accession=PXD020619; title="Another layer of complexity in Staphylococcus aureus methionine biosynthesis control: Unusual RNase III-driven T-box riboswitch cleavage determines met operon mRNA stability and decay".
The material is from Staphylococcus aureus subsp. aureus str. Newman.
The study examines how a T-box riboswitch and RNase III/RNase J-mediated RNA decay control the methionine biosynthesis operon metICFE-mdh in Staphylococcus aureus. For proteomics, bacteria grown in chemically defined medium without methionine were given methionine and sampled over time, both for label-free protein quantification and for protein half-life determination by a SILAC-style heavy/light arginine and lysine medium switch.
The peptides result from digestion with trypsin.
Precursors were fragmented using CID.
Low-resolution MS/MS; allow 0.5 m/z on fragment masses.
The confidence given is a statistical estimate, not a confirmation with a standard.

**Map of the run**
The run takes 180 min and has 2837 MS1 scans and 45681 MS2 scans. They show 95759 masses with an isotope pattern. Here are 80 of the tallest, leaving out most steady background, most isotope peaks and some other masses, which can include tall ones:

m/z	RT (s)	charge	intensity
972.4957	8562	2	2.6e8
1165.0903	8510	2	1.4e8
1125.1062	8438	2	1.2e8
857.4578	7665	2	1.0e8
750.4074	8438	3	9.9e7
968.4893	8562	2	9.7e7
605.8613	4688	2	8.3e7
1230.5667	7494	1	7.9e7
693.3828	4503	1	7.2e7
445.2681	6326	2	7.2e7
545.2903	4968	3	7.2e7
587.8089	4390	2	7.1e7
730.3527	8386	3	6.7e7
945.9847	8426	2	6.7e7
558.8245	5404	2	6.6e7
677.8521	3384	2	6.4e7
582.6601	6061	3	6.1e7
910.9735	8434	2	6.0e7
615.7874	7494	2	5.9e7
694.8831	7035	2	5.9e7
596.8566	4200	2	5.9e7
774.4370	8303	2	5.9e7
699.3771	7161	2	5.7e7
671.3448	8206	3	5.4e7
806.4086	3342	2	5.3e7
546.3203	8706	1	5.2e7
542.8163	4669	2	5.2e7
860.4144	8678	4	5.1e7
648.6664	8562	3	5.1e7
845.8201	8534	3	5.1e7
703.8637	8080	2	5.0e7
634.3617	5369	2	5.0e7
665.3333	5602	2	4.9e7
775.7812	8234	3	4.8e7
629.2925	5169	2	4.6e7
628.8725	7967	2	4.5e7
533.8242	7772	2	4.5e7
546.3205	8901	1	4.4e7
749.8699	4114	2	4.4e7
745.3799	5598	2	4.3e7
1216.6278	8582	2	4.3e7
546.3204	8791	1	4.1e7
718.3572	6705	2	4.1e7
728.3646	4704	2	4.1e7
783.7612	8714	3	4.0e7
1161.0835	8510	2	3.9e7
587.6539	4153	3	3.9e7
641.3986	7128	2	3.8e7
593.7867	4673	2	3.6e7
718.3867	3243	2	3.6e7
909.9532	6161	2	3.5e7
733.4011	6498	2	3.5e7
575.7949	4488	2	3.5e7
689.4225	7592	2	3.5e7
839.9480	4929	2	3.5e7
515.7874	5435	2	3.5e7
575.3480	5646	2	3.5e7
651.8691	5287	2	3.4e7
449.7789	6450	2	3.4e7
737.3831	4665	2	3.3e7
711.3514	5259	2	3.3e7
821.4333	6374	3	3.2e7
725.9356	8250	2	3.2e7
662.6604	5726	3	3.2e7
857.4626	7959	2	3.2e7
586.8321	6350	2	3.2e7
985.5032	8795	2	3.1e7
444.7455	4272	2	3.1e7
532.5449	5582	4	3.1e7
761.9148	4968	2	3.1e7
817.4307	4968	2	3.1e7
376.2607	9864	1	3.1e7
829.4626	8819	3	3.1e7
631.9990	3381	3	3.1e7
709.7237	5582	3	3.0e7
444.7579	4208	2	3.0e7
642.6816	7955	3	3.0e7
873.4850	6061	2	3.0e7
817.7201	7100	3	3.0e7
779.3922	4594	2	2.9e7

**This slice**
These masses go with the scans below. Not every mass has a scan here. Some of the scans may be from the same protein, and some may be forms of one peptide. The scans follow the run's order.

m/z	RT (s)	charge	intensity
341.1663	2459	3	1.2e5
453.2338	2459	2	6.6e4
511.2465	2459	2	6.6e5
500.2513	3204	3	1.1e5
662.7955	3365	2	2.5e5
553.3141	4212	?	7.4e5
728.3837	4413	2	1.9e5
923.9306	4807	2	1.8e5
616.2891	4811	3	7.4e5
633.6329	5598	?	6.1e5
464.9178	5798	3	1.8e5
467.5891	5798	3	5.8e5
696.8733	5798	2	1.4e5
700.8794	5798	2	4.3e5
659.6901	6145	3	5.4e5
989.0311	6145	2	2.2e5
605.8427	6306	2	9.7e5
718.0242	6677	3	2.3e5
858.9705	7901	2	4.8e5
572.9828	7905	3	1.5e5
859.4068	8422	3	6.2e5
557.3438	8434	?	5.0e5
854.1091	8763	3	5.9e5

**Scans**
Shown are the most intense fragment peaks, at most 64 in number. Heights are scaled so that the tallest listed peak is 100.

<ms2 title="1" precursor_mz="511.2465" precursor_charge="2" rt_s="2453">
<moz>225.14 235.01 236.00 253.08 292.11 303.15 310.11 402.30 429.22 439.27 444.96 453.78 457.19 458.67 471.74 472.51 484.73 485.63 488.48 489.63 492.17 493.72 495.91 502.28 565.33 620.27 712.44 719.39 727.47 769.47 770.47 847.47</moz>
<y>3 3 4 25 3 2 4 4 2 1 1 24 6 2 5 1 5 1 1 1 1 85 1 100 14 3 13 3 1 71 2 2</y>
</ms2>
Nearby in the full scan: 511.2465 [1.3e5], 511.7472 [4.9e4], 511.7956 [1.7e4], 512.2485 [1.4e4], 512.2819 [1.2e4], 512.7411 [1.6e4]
Peak identities: y3 +VQR (402.30); y4 +Y (565.33); y5 +F (712.44); y6 +G (769.47); y7++ +H (453.78); b2 +DH (253.08); b3 +G (310.11); b4 +F (457.19); b5 +Y (620.27); b6 +V (719.39); b2-H2O (235.01); b3-H2O (292.11); a2 (225.14); a4 (429.22); p-H2O++ (502.28); y6 iso1 (770.47)
Possible identities:
1. DHGFYVQR (prob. 0.99)
From: Uncharacterized protein (NWMN_0347, A0A0H3K6W6)

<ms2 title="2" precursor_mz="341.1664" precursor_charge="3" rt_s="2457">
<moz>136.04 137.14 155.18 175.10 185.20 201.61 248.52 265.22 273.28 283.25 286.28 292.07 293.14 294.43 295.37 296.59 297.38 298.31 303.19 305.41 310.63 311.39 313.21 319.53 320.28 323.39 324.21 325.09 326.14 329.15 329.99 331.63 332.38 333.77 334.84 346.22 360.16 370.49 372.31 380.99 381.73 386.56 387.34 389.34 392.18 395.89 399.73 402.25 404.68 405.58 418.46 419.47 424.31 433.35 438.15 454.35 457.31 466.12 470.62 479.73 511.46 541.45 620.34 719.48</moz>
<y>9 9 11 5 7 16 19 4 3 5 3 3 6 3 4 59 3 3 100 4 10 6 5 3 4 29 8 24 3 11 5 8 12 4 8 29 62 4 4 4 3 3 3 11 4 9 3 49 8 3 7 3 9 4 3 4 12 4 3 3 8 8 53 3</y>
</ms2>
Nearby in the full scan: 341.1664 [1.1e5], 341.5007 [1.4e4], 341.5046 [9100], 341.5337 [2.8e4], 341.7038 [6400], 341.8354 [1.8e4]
Same neutral mass as scan 1, at another charge and at about the same time. The peaks in common include that scan's b4, b5, b6 and y3.
Peak identities: y1 +R (175.10); y2 +Q (303.19); y3 +V (402.25); y3++ (201.61); b4 (457.31); b5 +Y (620.34); b5++ (310.63); b6 +V (719.48); b6++ (360.16); b7++ +Q (424.31); immonium Y (136.04)
Possible identities:
1. DHGFYVQR (prob. 0.99)
From: Uncharacterized protein (NWMN_0347, A0A0H3K6W6)

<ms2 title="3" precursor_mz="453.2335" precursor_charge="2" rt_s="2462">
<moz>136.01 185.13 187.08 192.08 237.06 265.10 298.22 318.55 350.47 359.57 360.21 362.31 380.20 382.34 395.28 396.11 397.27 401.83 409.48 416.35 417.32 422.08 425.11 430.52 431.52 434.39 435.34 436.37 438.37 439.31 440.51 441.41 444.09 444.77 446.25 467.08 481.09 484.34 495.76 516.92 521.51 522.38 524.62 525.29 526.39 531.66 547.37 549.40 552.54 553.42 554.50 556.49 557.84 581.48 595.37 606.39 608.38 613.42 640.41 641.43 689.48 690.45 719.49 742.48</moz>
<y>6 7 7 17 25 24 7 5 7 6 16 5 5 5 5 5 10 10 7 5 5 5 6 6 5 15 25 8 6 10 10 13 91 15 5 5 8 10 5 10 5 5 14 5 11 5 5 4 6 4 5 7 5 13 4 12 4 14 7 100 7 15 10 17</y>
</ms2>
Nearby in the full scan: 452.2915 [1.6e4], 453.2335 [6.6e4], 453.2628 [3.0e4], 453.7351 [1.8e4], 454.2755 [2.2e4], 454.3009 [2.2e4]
Peak identities: y1 +R(+10) (185.13); y2 +I (298.22); y3 +V (397.27); y4 +E (526.39); y5 +D (641.43); y6 +T (742.48); b2 +YT (265.10); b3 +D (380.20); b5 +EV (608.38); a2 (237.06); p-H2O++ (444.09)
Possible identities:
1. YTDEVIR(+10) (prob. 0.99)
From: Sigma factor sigB regulation protein (rsbU, A0A0H3KE27)

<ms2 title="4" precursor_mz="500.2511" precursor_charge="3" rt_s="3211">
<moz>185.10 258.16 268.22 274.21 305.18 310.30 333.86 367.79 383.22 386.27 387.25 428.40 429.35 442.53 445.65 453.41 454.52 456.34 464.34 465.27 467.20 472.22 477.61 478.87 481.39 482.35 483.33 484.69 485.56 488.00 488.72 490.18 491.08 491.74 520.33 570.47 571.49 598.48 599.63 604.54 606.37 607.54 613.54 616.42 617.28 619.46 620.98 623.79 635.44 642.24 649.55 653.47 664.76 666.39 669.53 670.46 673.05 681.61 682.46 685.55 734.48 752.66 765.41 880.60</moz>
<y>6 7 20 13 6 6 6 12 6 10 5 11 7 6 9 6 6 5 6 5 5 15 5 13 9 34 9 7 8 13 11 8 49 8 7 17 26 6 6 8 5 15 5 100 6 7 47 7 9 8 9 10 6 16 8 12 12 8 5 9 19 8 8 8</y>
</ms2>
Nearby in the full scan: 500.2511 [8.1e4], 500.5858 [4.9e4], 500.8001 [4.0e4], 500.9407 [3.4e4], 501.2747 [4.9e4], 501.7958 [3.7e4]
Peak identities: y2 +LK(+8) (268.22); y4 +HD (520.33); y5 +V (619.46); y6 +D (734.48); y6++ (367.79); y8++ +GV (445.65); y12++ (681.61); b6 (666.39); b6++ (333.86); b7 +V (765.41); b8 +D (880.60); b11++ +VHD (616.42); b12++ +L (673.05); b9-H2O++ (481.39); b11-H2O++ (607.54)
Possible identities:
1. HDINEGVDVHDLK(+8) (prob. 0.99)
From: Multifunctional fusion protein (secDF, A0A0H3K8W4)

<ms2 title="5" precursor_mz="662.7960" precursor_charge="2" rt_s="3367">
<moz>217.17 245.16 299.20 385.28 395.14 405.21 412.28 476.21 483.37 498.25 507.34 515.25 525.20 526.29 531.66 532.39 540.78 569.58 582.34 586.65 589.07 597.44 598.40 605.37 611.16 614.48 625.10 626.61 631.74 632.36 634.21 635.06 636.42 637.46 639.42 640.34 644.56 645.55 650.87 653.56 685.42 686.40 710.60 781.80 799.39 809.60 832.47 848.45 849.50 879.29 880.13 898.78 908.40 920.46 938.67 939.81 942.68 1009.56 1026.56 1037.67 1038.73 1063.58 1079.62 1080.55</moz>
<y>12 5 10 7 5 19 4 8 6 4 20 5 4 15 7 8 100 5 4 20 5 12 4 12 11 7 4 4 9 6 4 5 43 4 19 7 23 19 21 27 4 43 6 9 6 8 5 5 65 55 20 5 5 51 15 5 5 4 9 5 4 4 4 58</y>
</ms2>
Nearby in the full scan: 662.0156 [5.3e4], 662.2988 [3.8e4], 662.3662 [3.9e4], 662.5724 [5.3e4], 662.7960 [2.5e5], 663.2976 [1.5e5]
Peak identities: y2 +NR(+10) (299.20); y3 +I (412.28); y4 +N (526.29); y5 +C(cam) (686.40); y6 +Y (849.50); y7 +A (920.46); y8 +C(cam) (1080.55); y8++ (540.78); y9++ +I (597.44); b2 +MI (245.16); b3 +C(cam) (405.21); b4 +A (476.21); b5 +Y (639.42); b6 +C(cam) (799.39); b8 +NI (1026.56); y6-NH3 (832.47); y8-NH3 (1063.58); a2 (217.17); b5 iso1 (640.34)
Possible identities:
1. MIC(cam)AYC(cam)NINR(+10) (prob. 0.99)
From: Transcriptional regulator TetR family protein (NWMN_2255, A0A0H3KER2)

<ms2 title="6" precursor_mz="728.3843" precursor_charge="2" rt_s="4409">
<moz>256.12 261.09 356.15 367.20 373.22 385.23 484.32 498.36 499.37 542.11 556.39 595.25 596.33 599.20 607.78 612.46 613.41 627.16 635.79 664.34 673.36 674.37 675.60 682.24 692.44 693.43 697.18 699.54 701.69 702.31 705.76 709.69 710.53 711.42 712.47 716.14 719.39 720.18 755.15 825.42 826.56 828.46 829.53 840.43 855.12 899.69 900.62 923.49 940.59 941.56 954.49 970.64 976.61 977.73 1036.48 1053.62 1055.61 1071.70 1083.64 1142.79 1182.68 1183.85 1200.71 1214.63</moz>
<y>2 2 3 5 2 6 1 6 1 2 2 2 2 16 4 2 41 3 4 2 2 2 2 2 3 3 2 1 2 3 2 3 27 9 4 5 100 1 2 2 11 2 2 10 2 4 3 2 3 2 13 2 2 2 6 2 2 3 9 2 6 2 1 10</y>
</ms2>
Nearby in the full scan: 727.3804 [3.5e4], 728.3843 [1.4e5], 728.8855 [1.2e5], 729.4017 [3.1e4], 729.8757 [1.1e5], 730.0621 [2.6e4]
Peak identities: y2 +TK(+8) (256.12); y3 +E (385.23); y4 +I (498.36); y7 +NLT (826.56); y8 +Q (954.49); y9 +E (1083.64); y10 +M (1214.63); y10++ (607.78); y11++ +L (664.34); b9 (1071.70); y3-H2O (367.20); b3-NH3 (356.15); b5-NH3 (613.41); b7-NH3 (840.43); b8-H2O (940.59); b9-H2O (1053.62); b10-H2O (1182.68); y5 or y10-H2O++ (599.20); p-H2O++ (719.39); y4 iso1 (499.37); b10-H2O iso1 (1183.85)
Possible identities:
1. QLMEQNLTIETK(+8) (prob. 0.99)
From: Inositol-1-monophosphatase family protein (NWMN_0973, A0A0H3K837)

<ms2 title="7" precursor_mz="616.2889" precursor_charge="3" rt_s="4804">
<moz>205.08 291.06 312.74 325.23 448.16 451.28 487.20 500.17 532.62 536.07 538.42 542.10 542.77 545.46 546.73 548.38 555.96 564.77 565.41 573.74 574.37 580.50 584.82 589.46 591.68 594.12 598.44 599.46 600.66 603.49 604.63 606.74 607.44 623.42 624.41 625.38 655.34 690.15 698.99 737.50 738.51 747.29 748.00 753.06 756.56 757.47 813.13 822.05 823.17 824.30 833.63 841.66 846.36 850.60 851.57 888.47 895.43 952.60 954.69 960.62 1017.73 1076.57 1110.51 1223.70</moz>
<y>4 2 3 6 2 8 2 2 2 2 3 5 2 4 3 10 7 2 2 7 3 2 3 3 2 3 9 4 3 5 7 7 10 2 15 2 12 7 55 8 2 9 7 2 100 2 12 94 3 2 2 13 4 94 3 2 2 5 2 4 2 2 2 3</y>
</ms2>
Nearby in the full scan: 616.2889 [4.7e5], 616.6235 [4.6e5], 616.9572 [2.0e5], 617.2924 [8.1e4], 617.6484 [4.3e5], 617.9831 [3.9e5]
Peak identities: y3 +GLK(+8) (325.23); y6 +PSD (624.41); y6++ (312.74); y7 +L (737.50); y9 +SQ (952.60); y10++ +H (545.46); y12++ +YG (655.34); y13++ +S (698.99); y14++ +D (756.56); y15++ +M (822.05); y15+++ (548.38); y16++ +G (850.60); b2 +FG (205.08); b4 +MD (451.28); b8 (895.43); b10 +SQ (1110.51); b10++ (555.96); b11 +L (1223.70); y6-NH3 (607.44); y14-H2O++ (747.29); y15-H2O++ (813.13); y16-H2O++ (841.66); b10-H2O++ (546.73); y6 iso1 (625.38); y7 iso1 (738.51)
Possible identities:
1. FGMDSYGHSQLPSDGLK(+8) (prob. 0.99)
From: Sigma factor sigB regulation protein (rsbU, A0A0H3KE27)

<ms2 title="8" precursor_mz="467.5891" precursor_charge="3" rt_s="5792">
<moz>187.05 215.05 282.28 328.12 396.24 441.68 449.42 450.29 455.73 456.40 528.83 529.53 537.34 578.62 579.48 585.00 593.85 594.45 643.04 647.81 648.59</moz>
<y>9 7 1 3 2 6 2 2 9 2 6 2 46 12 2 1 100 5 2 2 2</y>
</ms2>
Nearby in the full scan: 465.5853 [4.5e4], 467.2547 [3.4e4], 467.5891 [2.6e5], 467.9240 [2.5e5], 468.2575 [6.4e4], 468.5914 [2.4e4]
Peak identities: y9++ (537.34); y10++ +L (593.85); b2 +DV (215.05); b3 +L (328.12); a2 (187.05)
Possible identities:
1. DVLPEDIVDIHK(+8) (prob. 0.80)
From: Sigma factor sigB regulation protein (rsbU, A0A0H3KE27), if the peptide is right

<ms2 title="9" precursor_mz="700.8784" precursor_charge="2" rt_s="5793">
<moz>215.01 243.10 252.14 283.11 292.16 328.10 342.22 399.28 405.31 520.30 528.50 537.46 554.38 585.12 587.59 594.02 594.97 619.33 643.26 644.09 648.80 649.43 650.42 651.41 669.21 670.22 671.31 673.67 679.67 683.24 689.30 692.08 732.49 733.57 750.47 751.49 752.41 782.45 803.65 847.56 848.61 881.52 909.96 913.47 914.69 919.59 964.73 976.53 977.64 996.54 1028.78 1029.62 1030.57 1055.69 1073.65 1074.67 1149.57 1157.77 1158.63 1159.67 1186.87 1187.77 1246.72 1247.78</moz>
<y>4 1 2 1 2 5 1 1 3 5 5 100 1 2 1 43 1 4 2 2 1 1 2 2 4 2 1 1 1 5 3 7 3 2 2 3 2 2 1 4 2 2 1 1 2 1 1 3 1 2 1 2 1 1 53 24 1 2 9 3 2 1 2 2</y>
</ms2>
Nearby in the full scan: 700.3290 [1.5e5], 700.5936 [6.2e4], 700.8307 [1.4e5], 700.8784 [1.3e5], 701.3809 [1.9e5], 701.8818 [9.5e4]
Peak identities: y3 +IHK(+8) (405.31); y4 +D (520.30); y5 +V (619.33); y6 +I (732.49); y7 +D (847.56); y8 +E (976.53); y9 +P (1073.65); y9++ (537.46); y10++ +L (594.02); b2 +DV (215.01); b3 +L (328.10); b6 +PED (669.21); b7 +I (782.45); p-H2O++ (692.08); b6 iso1 (670.22); y7 iso1 (848.61); y8 iso1 (977.64); y9 iso1 (1074.67)
Possible identities:
1. DVLPEDIVDIHK(+8) (prob. 0.99)
From: Sigma factor sigB regulation protein (rsbU, A0A0H3KE27)

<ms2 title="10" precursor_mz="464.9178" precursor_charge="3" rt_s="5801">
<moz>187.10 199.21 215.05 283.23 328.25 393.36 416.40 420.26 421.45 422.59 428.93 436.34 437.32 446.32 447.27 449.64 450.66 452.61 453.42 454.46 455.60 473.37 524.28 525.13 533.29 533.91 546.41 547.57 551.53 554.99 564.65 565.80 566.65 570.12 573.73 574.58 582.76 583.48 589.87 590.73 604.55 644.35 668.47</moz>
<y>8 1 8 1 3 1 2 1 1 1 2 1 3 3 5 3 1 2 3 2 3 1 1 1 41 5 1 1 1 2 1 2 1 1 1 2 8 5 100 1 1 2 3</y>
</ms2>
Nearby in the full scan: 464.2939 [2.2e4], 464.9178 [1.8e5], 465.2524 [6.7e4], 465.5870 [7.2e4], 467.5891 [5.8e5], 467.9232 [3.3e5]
Against scan 9, the neutral mass is about 8.01 Da lighter. Shared peaks include scan 9's b2 and b3. Moved by the same mass, divided by the ion's charge: that scan's y9++ to 533.29, y10++ to 589.87.
Peak identities: y9++ (533.29); y10++ +L (589.87); b2 +DV (215.05); b3 +L (328.25); a2 (187.10)
Possible identities:
1. DVLPEDIVDIHK (prob. 0.90)
From: Sigma factor sigB regulation protein (rsbU, A0A0H3KE27)

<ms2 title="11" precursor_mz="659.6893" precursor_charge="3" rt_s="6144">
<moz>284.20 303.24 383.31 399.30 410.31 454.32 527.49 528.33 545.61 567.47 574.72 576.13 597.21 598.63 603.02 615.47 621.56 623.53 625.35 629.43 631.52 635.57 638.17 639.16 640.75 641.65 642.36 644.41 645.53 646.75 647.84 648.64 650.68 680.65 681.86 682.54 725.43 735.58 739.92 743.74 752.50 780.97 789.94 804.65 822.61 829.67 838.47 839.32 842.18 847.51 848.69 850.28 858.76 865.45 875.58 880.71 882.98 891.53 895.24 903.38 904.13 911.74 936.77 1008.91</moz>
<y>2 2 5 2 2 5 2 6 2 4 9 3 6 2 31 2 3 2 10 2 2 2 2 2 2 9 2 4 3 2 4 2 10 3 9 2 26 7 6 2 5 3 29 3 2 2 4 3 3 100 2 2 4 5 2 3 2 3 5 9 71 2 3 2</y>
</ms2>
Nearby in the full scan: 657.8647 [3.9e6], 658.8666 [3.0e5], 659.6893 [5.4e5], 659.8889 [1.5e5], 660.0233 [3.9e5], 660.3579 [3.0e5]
Peak identities: y9++ (574.72); y10++ +T (625.35); y11++ +L (681.86); y14++ +DES (847.51); y15++ +I (904.13); y15+++ (603.02); b3 +GLI (284.20); b4 +D (399.30); b5 +E (528.33); b6 +S (615.47); y12++ or b13-H2O++ (725.43); y13++ or b14-H2O++ (789.94)
Possible identities:
1. GLIDESLTC(cam)QDK(+8)VELIK(+8) (prob. 0.99)
From: Sigma factor sigB regulation protein (rsbU, A0A0H3KE27)

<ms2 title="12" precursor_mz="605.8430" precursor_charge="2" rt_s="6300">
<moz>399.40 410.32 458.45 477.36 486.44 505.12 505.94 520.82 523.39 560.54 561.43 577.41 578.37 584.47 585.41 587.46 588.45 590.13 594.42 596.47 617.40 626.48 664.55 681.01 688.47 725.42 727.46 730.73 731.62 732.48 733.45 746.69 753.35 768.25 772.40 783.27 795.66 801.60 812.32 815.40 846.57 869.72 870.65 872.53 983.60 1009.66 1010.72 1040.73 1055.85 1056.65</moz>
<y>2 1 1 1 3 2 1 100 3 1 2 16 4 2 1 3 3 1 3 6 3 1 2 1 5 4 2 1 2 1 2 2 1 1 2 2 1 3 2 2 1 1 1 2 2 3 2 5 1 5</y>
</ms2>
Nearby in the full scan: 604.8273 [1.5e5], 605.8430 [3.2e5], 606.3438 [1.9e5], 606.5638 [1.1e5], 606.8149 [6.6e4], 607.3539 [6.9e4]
Peak identities: y3 +MIK(+8) (399.40); y4 +S (486.44); y5 +M (617.40); y6 +A (688.47); y7 +L (801.60); y10 +PAA (1040.73); y10++ (520.82); y11++ +I (577.41); b6 (523.39); b7 +A (594.42); b8 +M (725.42); b9 +S (812.32); b11 +MI (1056.65)
Possible identities:
1. GIPAALAMSMIK(+8) (prob. 0.99)
From: Sigma factor sigB regulation protein (rsbU, A0A0H3KE27)

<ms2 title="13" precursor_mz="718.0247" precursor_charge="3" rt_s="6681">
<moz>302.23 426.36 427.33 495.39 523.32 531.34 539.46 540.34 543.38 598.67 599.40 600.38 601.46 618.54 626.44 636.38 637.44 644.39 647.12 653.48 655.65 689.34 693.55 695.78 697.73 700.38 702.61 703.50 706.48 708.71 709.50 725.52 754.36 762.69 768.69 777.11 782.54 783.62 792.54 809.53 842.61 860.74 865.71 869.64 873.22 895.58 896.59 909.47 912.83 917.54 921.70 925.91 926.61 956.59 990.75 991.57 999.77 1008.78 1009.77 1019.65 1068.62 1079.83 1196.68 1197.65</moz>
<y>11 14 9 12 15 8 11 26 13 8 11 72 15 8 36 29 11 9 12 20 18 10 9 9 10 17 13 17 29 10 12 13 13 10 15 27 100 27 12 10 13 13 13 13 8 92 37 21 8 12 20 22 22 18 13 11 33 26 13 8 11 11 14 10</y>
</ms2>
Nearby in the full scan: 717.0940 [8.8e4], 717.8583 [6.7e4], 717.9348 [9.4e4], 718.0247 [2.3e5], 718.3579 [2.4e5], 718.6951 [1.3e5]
Peak identities: y2 +FK(+8) (302.23); y5 +GQI (600.38); y7 +EI (842.61); y8 +N (956.59); y17++ (921.70); b4 (531.34); b6 +HG (725.52); b8 +AL (909.47); b11 +SAE (1196.68); b14++ +NEI (777.11); b16++ +GQ (869.64); b17++ +I (925.91); b18++ +F (999.77); y4 or y9++ (543.38); y5 iso1 (601.46); b11 iso1 (1197.65)
Possible identities:
1. FYGYHGALSAENEIGQIFK(+8) (prob. 0.99)
From: Dihydroneopterin aldolase (folB, P56740)

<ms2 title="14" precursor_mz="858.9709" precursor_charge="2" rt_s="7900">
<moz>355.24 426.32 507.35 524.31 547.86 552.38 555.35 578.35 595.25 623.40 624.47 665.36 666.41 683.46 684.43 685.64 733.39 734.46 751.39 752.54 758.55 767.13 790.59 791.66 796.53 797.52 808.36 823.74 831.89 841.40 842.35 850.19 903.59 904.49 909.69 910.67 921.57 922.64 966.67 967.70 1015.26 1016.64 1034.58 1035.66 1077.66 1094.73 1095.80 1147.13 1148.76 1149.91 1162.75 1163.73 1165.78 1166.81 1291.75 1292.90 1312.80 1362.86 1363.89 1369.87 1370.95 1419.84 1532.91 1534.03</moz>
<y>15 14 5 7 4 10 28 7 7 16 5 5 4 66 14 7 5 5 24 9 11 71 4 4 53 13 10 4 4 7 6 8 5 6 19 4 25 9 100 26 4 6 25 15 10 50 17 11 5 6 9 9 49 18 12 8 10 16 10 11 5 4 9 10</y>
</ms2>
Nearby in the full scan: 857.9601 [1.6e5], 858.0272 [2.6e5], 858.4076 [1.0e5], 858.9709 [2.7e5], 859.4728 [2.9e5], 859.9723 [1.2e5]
Peak identities: y3 +GIR(+10) (355.24); y4 +A (426.32); y5 +E (555.35); y6 +Q (683.46); y7 +I (796.53); y8 +L (909.69); y9 +G (966.67); y10 +Q (1094.73); y10++ (547.86); y11 +A (1165.78); y12 +F (1312.80); y13 +G (1369.87); y14++ +Y (767.13); y15++ +L (823.74); b5 (552.38); b6 +A (623.40); b7 +Q (751.39); b8 +G (808.36); b9 +L (921.57); b10 +I (1034.58); b11 +Q (1162.75); b12 +E (1291.75); b13 +A (1362.86); b14 +G (1419.84); y6-H2O (665.36); y10-NH3 (1077.66); y11-NH3 (1148.76); b7-H2O (733.39); b7-NH3 (734.46); b8-H2O (790.59); b9-H2O (903.59); b9-NH3 (904.49); b10-H2O (1016.64); a5 (524.31); y14 or b15 (1532.91); p-H2O++ (850.19); b6 iso1 (624.47); y6 iso1 (684.43); b7 iso1 (752.54); y7 iso1 (797.52); y8 iso1 (910.67); b9 iso1 (922.64); y9 iso1 (967.70); b10 iso1 (1035.66); y10 iso1 (1095.80); y11 iso1 (1166.81); b12 iso1 (1292.90); b13 iso1 (1363.89); y13 iso1 (1370.95)
Possible identities:
1. ALYGFAQGLIQEAGIR(+10) (prob. 0.99)
From: Inositol-1-monophosphatase family protein (NWMN_0973, A0A0H3K837)

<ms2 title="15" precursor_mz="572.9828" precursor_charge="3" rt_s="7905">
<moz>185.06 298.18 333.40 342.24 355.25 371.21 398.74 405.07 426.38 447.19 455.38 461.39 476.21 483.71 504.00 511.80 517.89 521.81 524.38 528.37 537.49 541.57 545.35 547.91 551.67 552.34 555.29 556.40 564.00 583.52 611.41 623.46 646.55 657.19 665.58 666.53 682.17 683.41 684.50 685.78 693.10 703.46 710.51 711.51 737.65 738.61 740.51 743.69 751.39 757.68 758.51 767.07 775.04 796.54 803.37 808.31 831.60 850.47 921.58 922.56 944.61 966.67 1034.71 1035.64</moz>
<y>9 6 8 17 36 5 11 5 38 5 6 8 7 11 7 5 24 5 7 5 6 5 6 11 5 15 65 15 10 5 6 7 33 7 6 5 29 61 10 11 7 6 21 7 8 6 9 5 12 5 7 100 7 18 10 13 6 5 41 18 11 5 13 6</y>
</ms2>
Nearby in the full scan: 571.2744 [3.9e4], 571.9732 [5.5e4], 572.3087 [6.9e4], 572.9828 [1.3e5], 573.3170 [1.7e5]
Same neutral mass as scan 14, in a different charge state and at about the same time. The peaks in common include that scan's b10, y3, y4, y5, y6, y7, y9 and y10++.
Peak identities: y2 +IR(+10) (298.18); y3 +G (355.25); y4 +A (426.38); y5 +E (555.29); y6 +Q (683.41); y6++ (342.24); y7 +I (796.54); y7++ (398.74); y8++ +L (455.38); y9 +G (966.67); y9++ (483.71); y10++ +Q (547.91); y11++ +A (583.52); y13++ +GF (685.78); b5 (552.34); b6 +A (623.46); b7 +Q (751.39); b8 +G (808.31); b9 +L (921.58); b9++ (461.39); b10 +I (1034.71); b10++ (517.89); b12++ +QE (646.55); b13++ +A (682.17); b14++ +G (710.51); y1 or b2 (185.06); y14++ or b15++ (767.07); y5 iso1 (556.40); y6 iso1 (684.50); b9 iso1 (922.56); b10 iso1 (1035.64)
Possible identities:
1. ALYGFAQGLIQEAGIR(+10) (prob. 0.99)
From: Inositol-1-monophosphatase family protein (NWMN_0973, A0A0H3K837)

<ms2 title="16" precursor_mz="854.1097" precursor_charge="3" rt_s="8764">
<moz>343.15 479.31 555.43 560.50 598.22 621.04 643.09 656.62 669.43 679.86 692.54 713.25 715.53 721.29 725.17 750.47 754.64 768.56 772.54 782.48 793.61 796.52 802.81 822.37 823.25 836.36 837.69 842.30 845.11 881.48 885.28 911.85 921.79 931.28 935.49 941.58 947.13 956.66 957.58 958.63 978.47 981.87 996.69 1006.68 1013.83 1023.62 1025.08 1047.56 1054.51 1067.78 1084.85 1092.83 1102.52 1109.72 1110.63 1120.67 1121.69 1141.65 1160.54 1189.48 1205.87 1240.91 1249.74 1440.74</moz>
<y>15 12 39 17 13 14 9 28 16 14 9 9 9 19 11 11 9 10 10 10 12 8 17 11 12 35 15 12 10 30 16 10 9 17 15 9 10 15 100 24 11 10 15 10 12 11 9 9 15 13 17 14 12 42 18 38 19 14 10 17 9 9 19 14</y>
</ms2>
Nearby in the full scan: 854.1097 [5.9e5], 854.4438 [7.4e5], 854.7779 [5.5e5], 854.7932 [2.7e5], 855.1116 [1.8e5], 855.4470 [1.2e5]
Peak identities: y3 +STK(+8) (343.15); y8 (957.58); y8++ (479.31); y9 +Y (1120.67); y10 +E (1249.74); b6 (669.43); b7 +L (782.48); b9 +VD (996.69); b10++ +L (555.43); b11++ +M (621.04); b12++ +A (656.62); b13 +E (1440.74); b13++ (721.29); b14-H2O++ (793.61); b10 or b19++ (1109.72); y8 iso1 (958.63); y9 iso1 (1121.69)
Possible identities:
1. IEIQNALVDLMAEYPFQEISTK(+8) (prob. 0.99)
From: Transcriptional regulator TetR family protein (NWMN_2255, A0A0H3KER2)

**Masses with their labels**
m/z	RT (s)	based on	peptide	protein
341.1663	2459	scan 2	DHGFYVQR	Uncharacterized protein (A0A0H3K6W6)
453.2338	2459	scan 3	YTDEVIR(+10)	rsbU
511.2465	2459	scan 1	DHGFYVQR	Uncharacterized protein (A0A0H3K6W6)
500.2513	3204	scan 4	HDINEGVDVHDLK(+8)	secDF
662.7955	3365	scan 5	MIC(cam)AYC(cam)NINR(+10)	Transcriptional regulator TetR family protein (A0A0H3KER2)
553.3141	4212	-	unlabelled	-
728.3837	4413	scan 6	QLMEQNLTIETK(+8)	Inositol-1-monophosphatase family protein (A0A0H3K837)
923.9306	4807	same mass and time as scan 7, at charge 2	FGMDSYGHSQLPSDGLK(+8)	rsbU
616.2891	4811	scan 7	FGMDSYGHSQLPSDGLK(+8)	rsbU
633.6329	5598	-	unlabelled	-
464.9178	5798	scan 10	DVLPEDIVDIHK	rsbU
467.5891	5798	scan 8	DVLPEDIVDIHK(+8) (uncertain)	rsbU, if the peptide is right
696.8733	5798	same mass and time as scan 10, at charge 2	DVLPEDIVDIHK	rsbU
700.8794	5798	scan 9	DVLPEDIVDIHK(+8)	rsbU
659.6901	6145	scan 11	GLIDESLTC(cam)QDK(+8)VELIK(+8)	rsbU
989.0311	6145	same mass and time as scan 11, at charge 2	GLIDESLTC(cam)QDK(+8)VELIK(+8)	rsbU
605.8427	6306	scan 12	GIPAALAMSMIK(+8)	rsbU
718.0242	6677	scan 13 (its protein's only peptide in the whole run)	FYGYHGALSAENEIGQIFK(+8)	folB (rests on one peptide)
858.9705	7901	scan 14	ALYGFAQGLIQEAGIR(+10)	Inositol-1-monophosphatase family protein (A0A0H3K837)
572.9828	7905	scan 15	ALYGFAQGLIQEAGIR(+10)	Inositol-1-monophosphatase family protein (A0A0H3K837)
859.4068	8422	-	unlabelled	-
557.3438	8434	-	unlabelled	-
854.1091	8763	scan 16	IEIQNALVDLMAEYPFQEISTK(+8)	Transcriptional regulator TetR family protein (A0A0H3KER2)

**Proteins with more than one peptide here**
- Scans 3, 7, 9, 10, 11 and 12: 5 peptides of Sigma factor sigB regulation protein (rsbU, A0A0H3KE27). These scans cover residues 10-26, 31-37, 39-50 and 157-185 of its 333 residues. Scan 8 may belong here too.
- Scans 5 and 16: 2 peptides of Transcriptional regulator TetR family protein (NWMN_2255, A0A0H3KER2). These scans cover residues 7-38 of its 183 residues.
- Scans 6, 14 and 15: 2 peptides of Inositol-1-monophosphatase family protein (NWMN_0973, A0A0H3K837). These scans cover residues 2-17 and 20-31 of its 275 residues.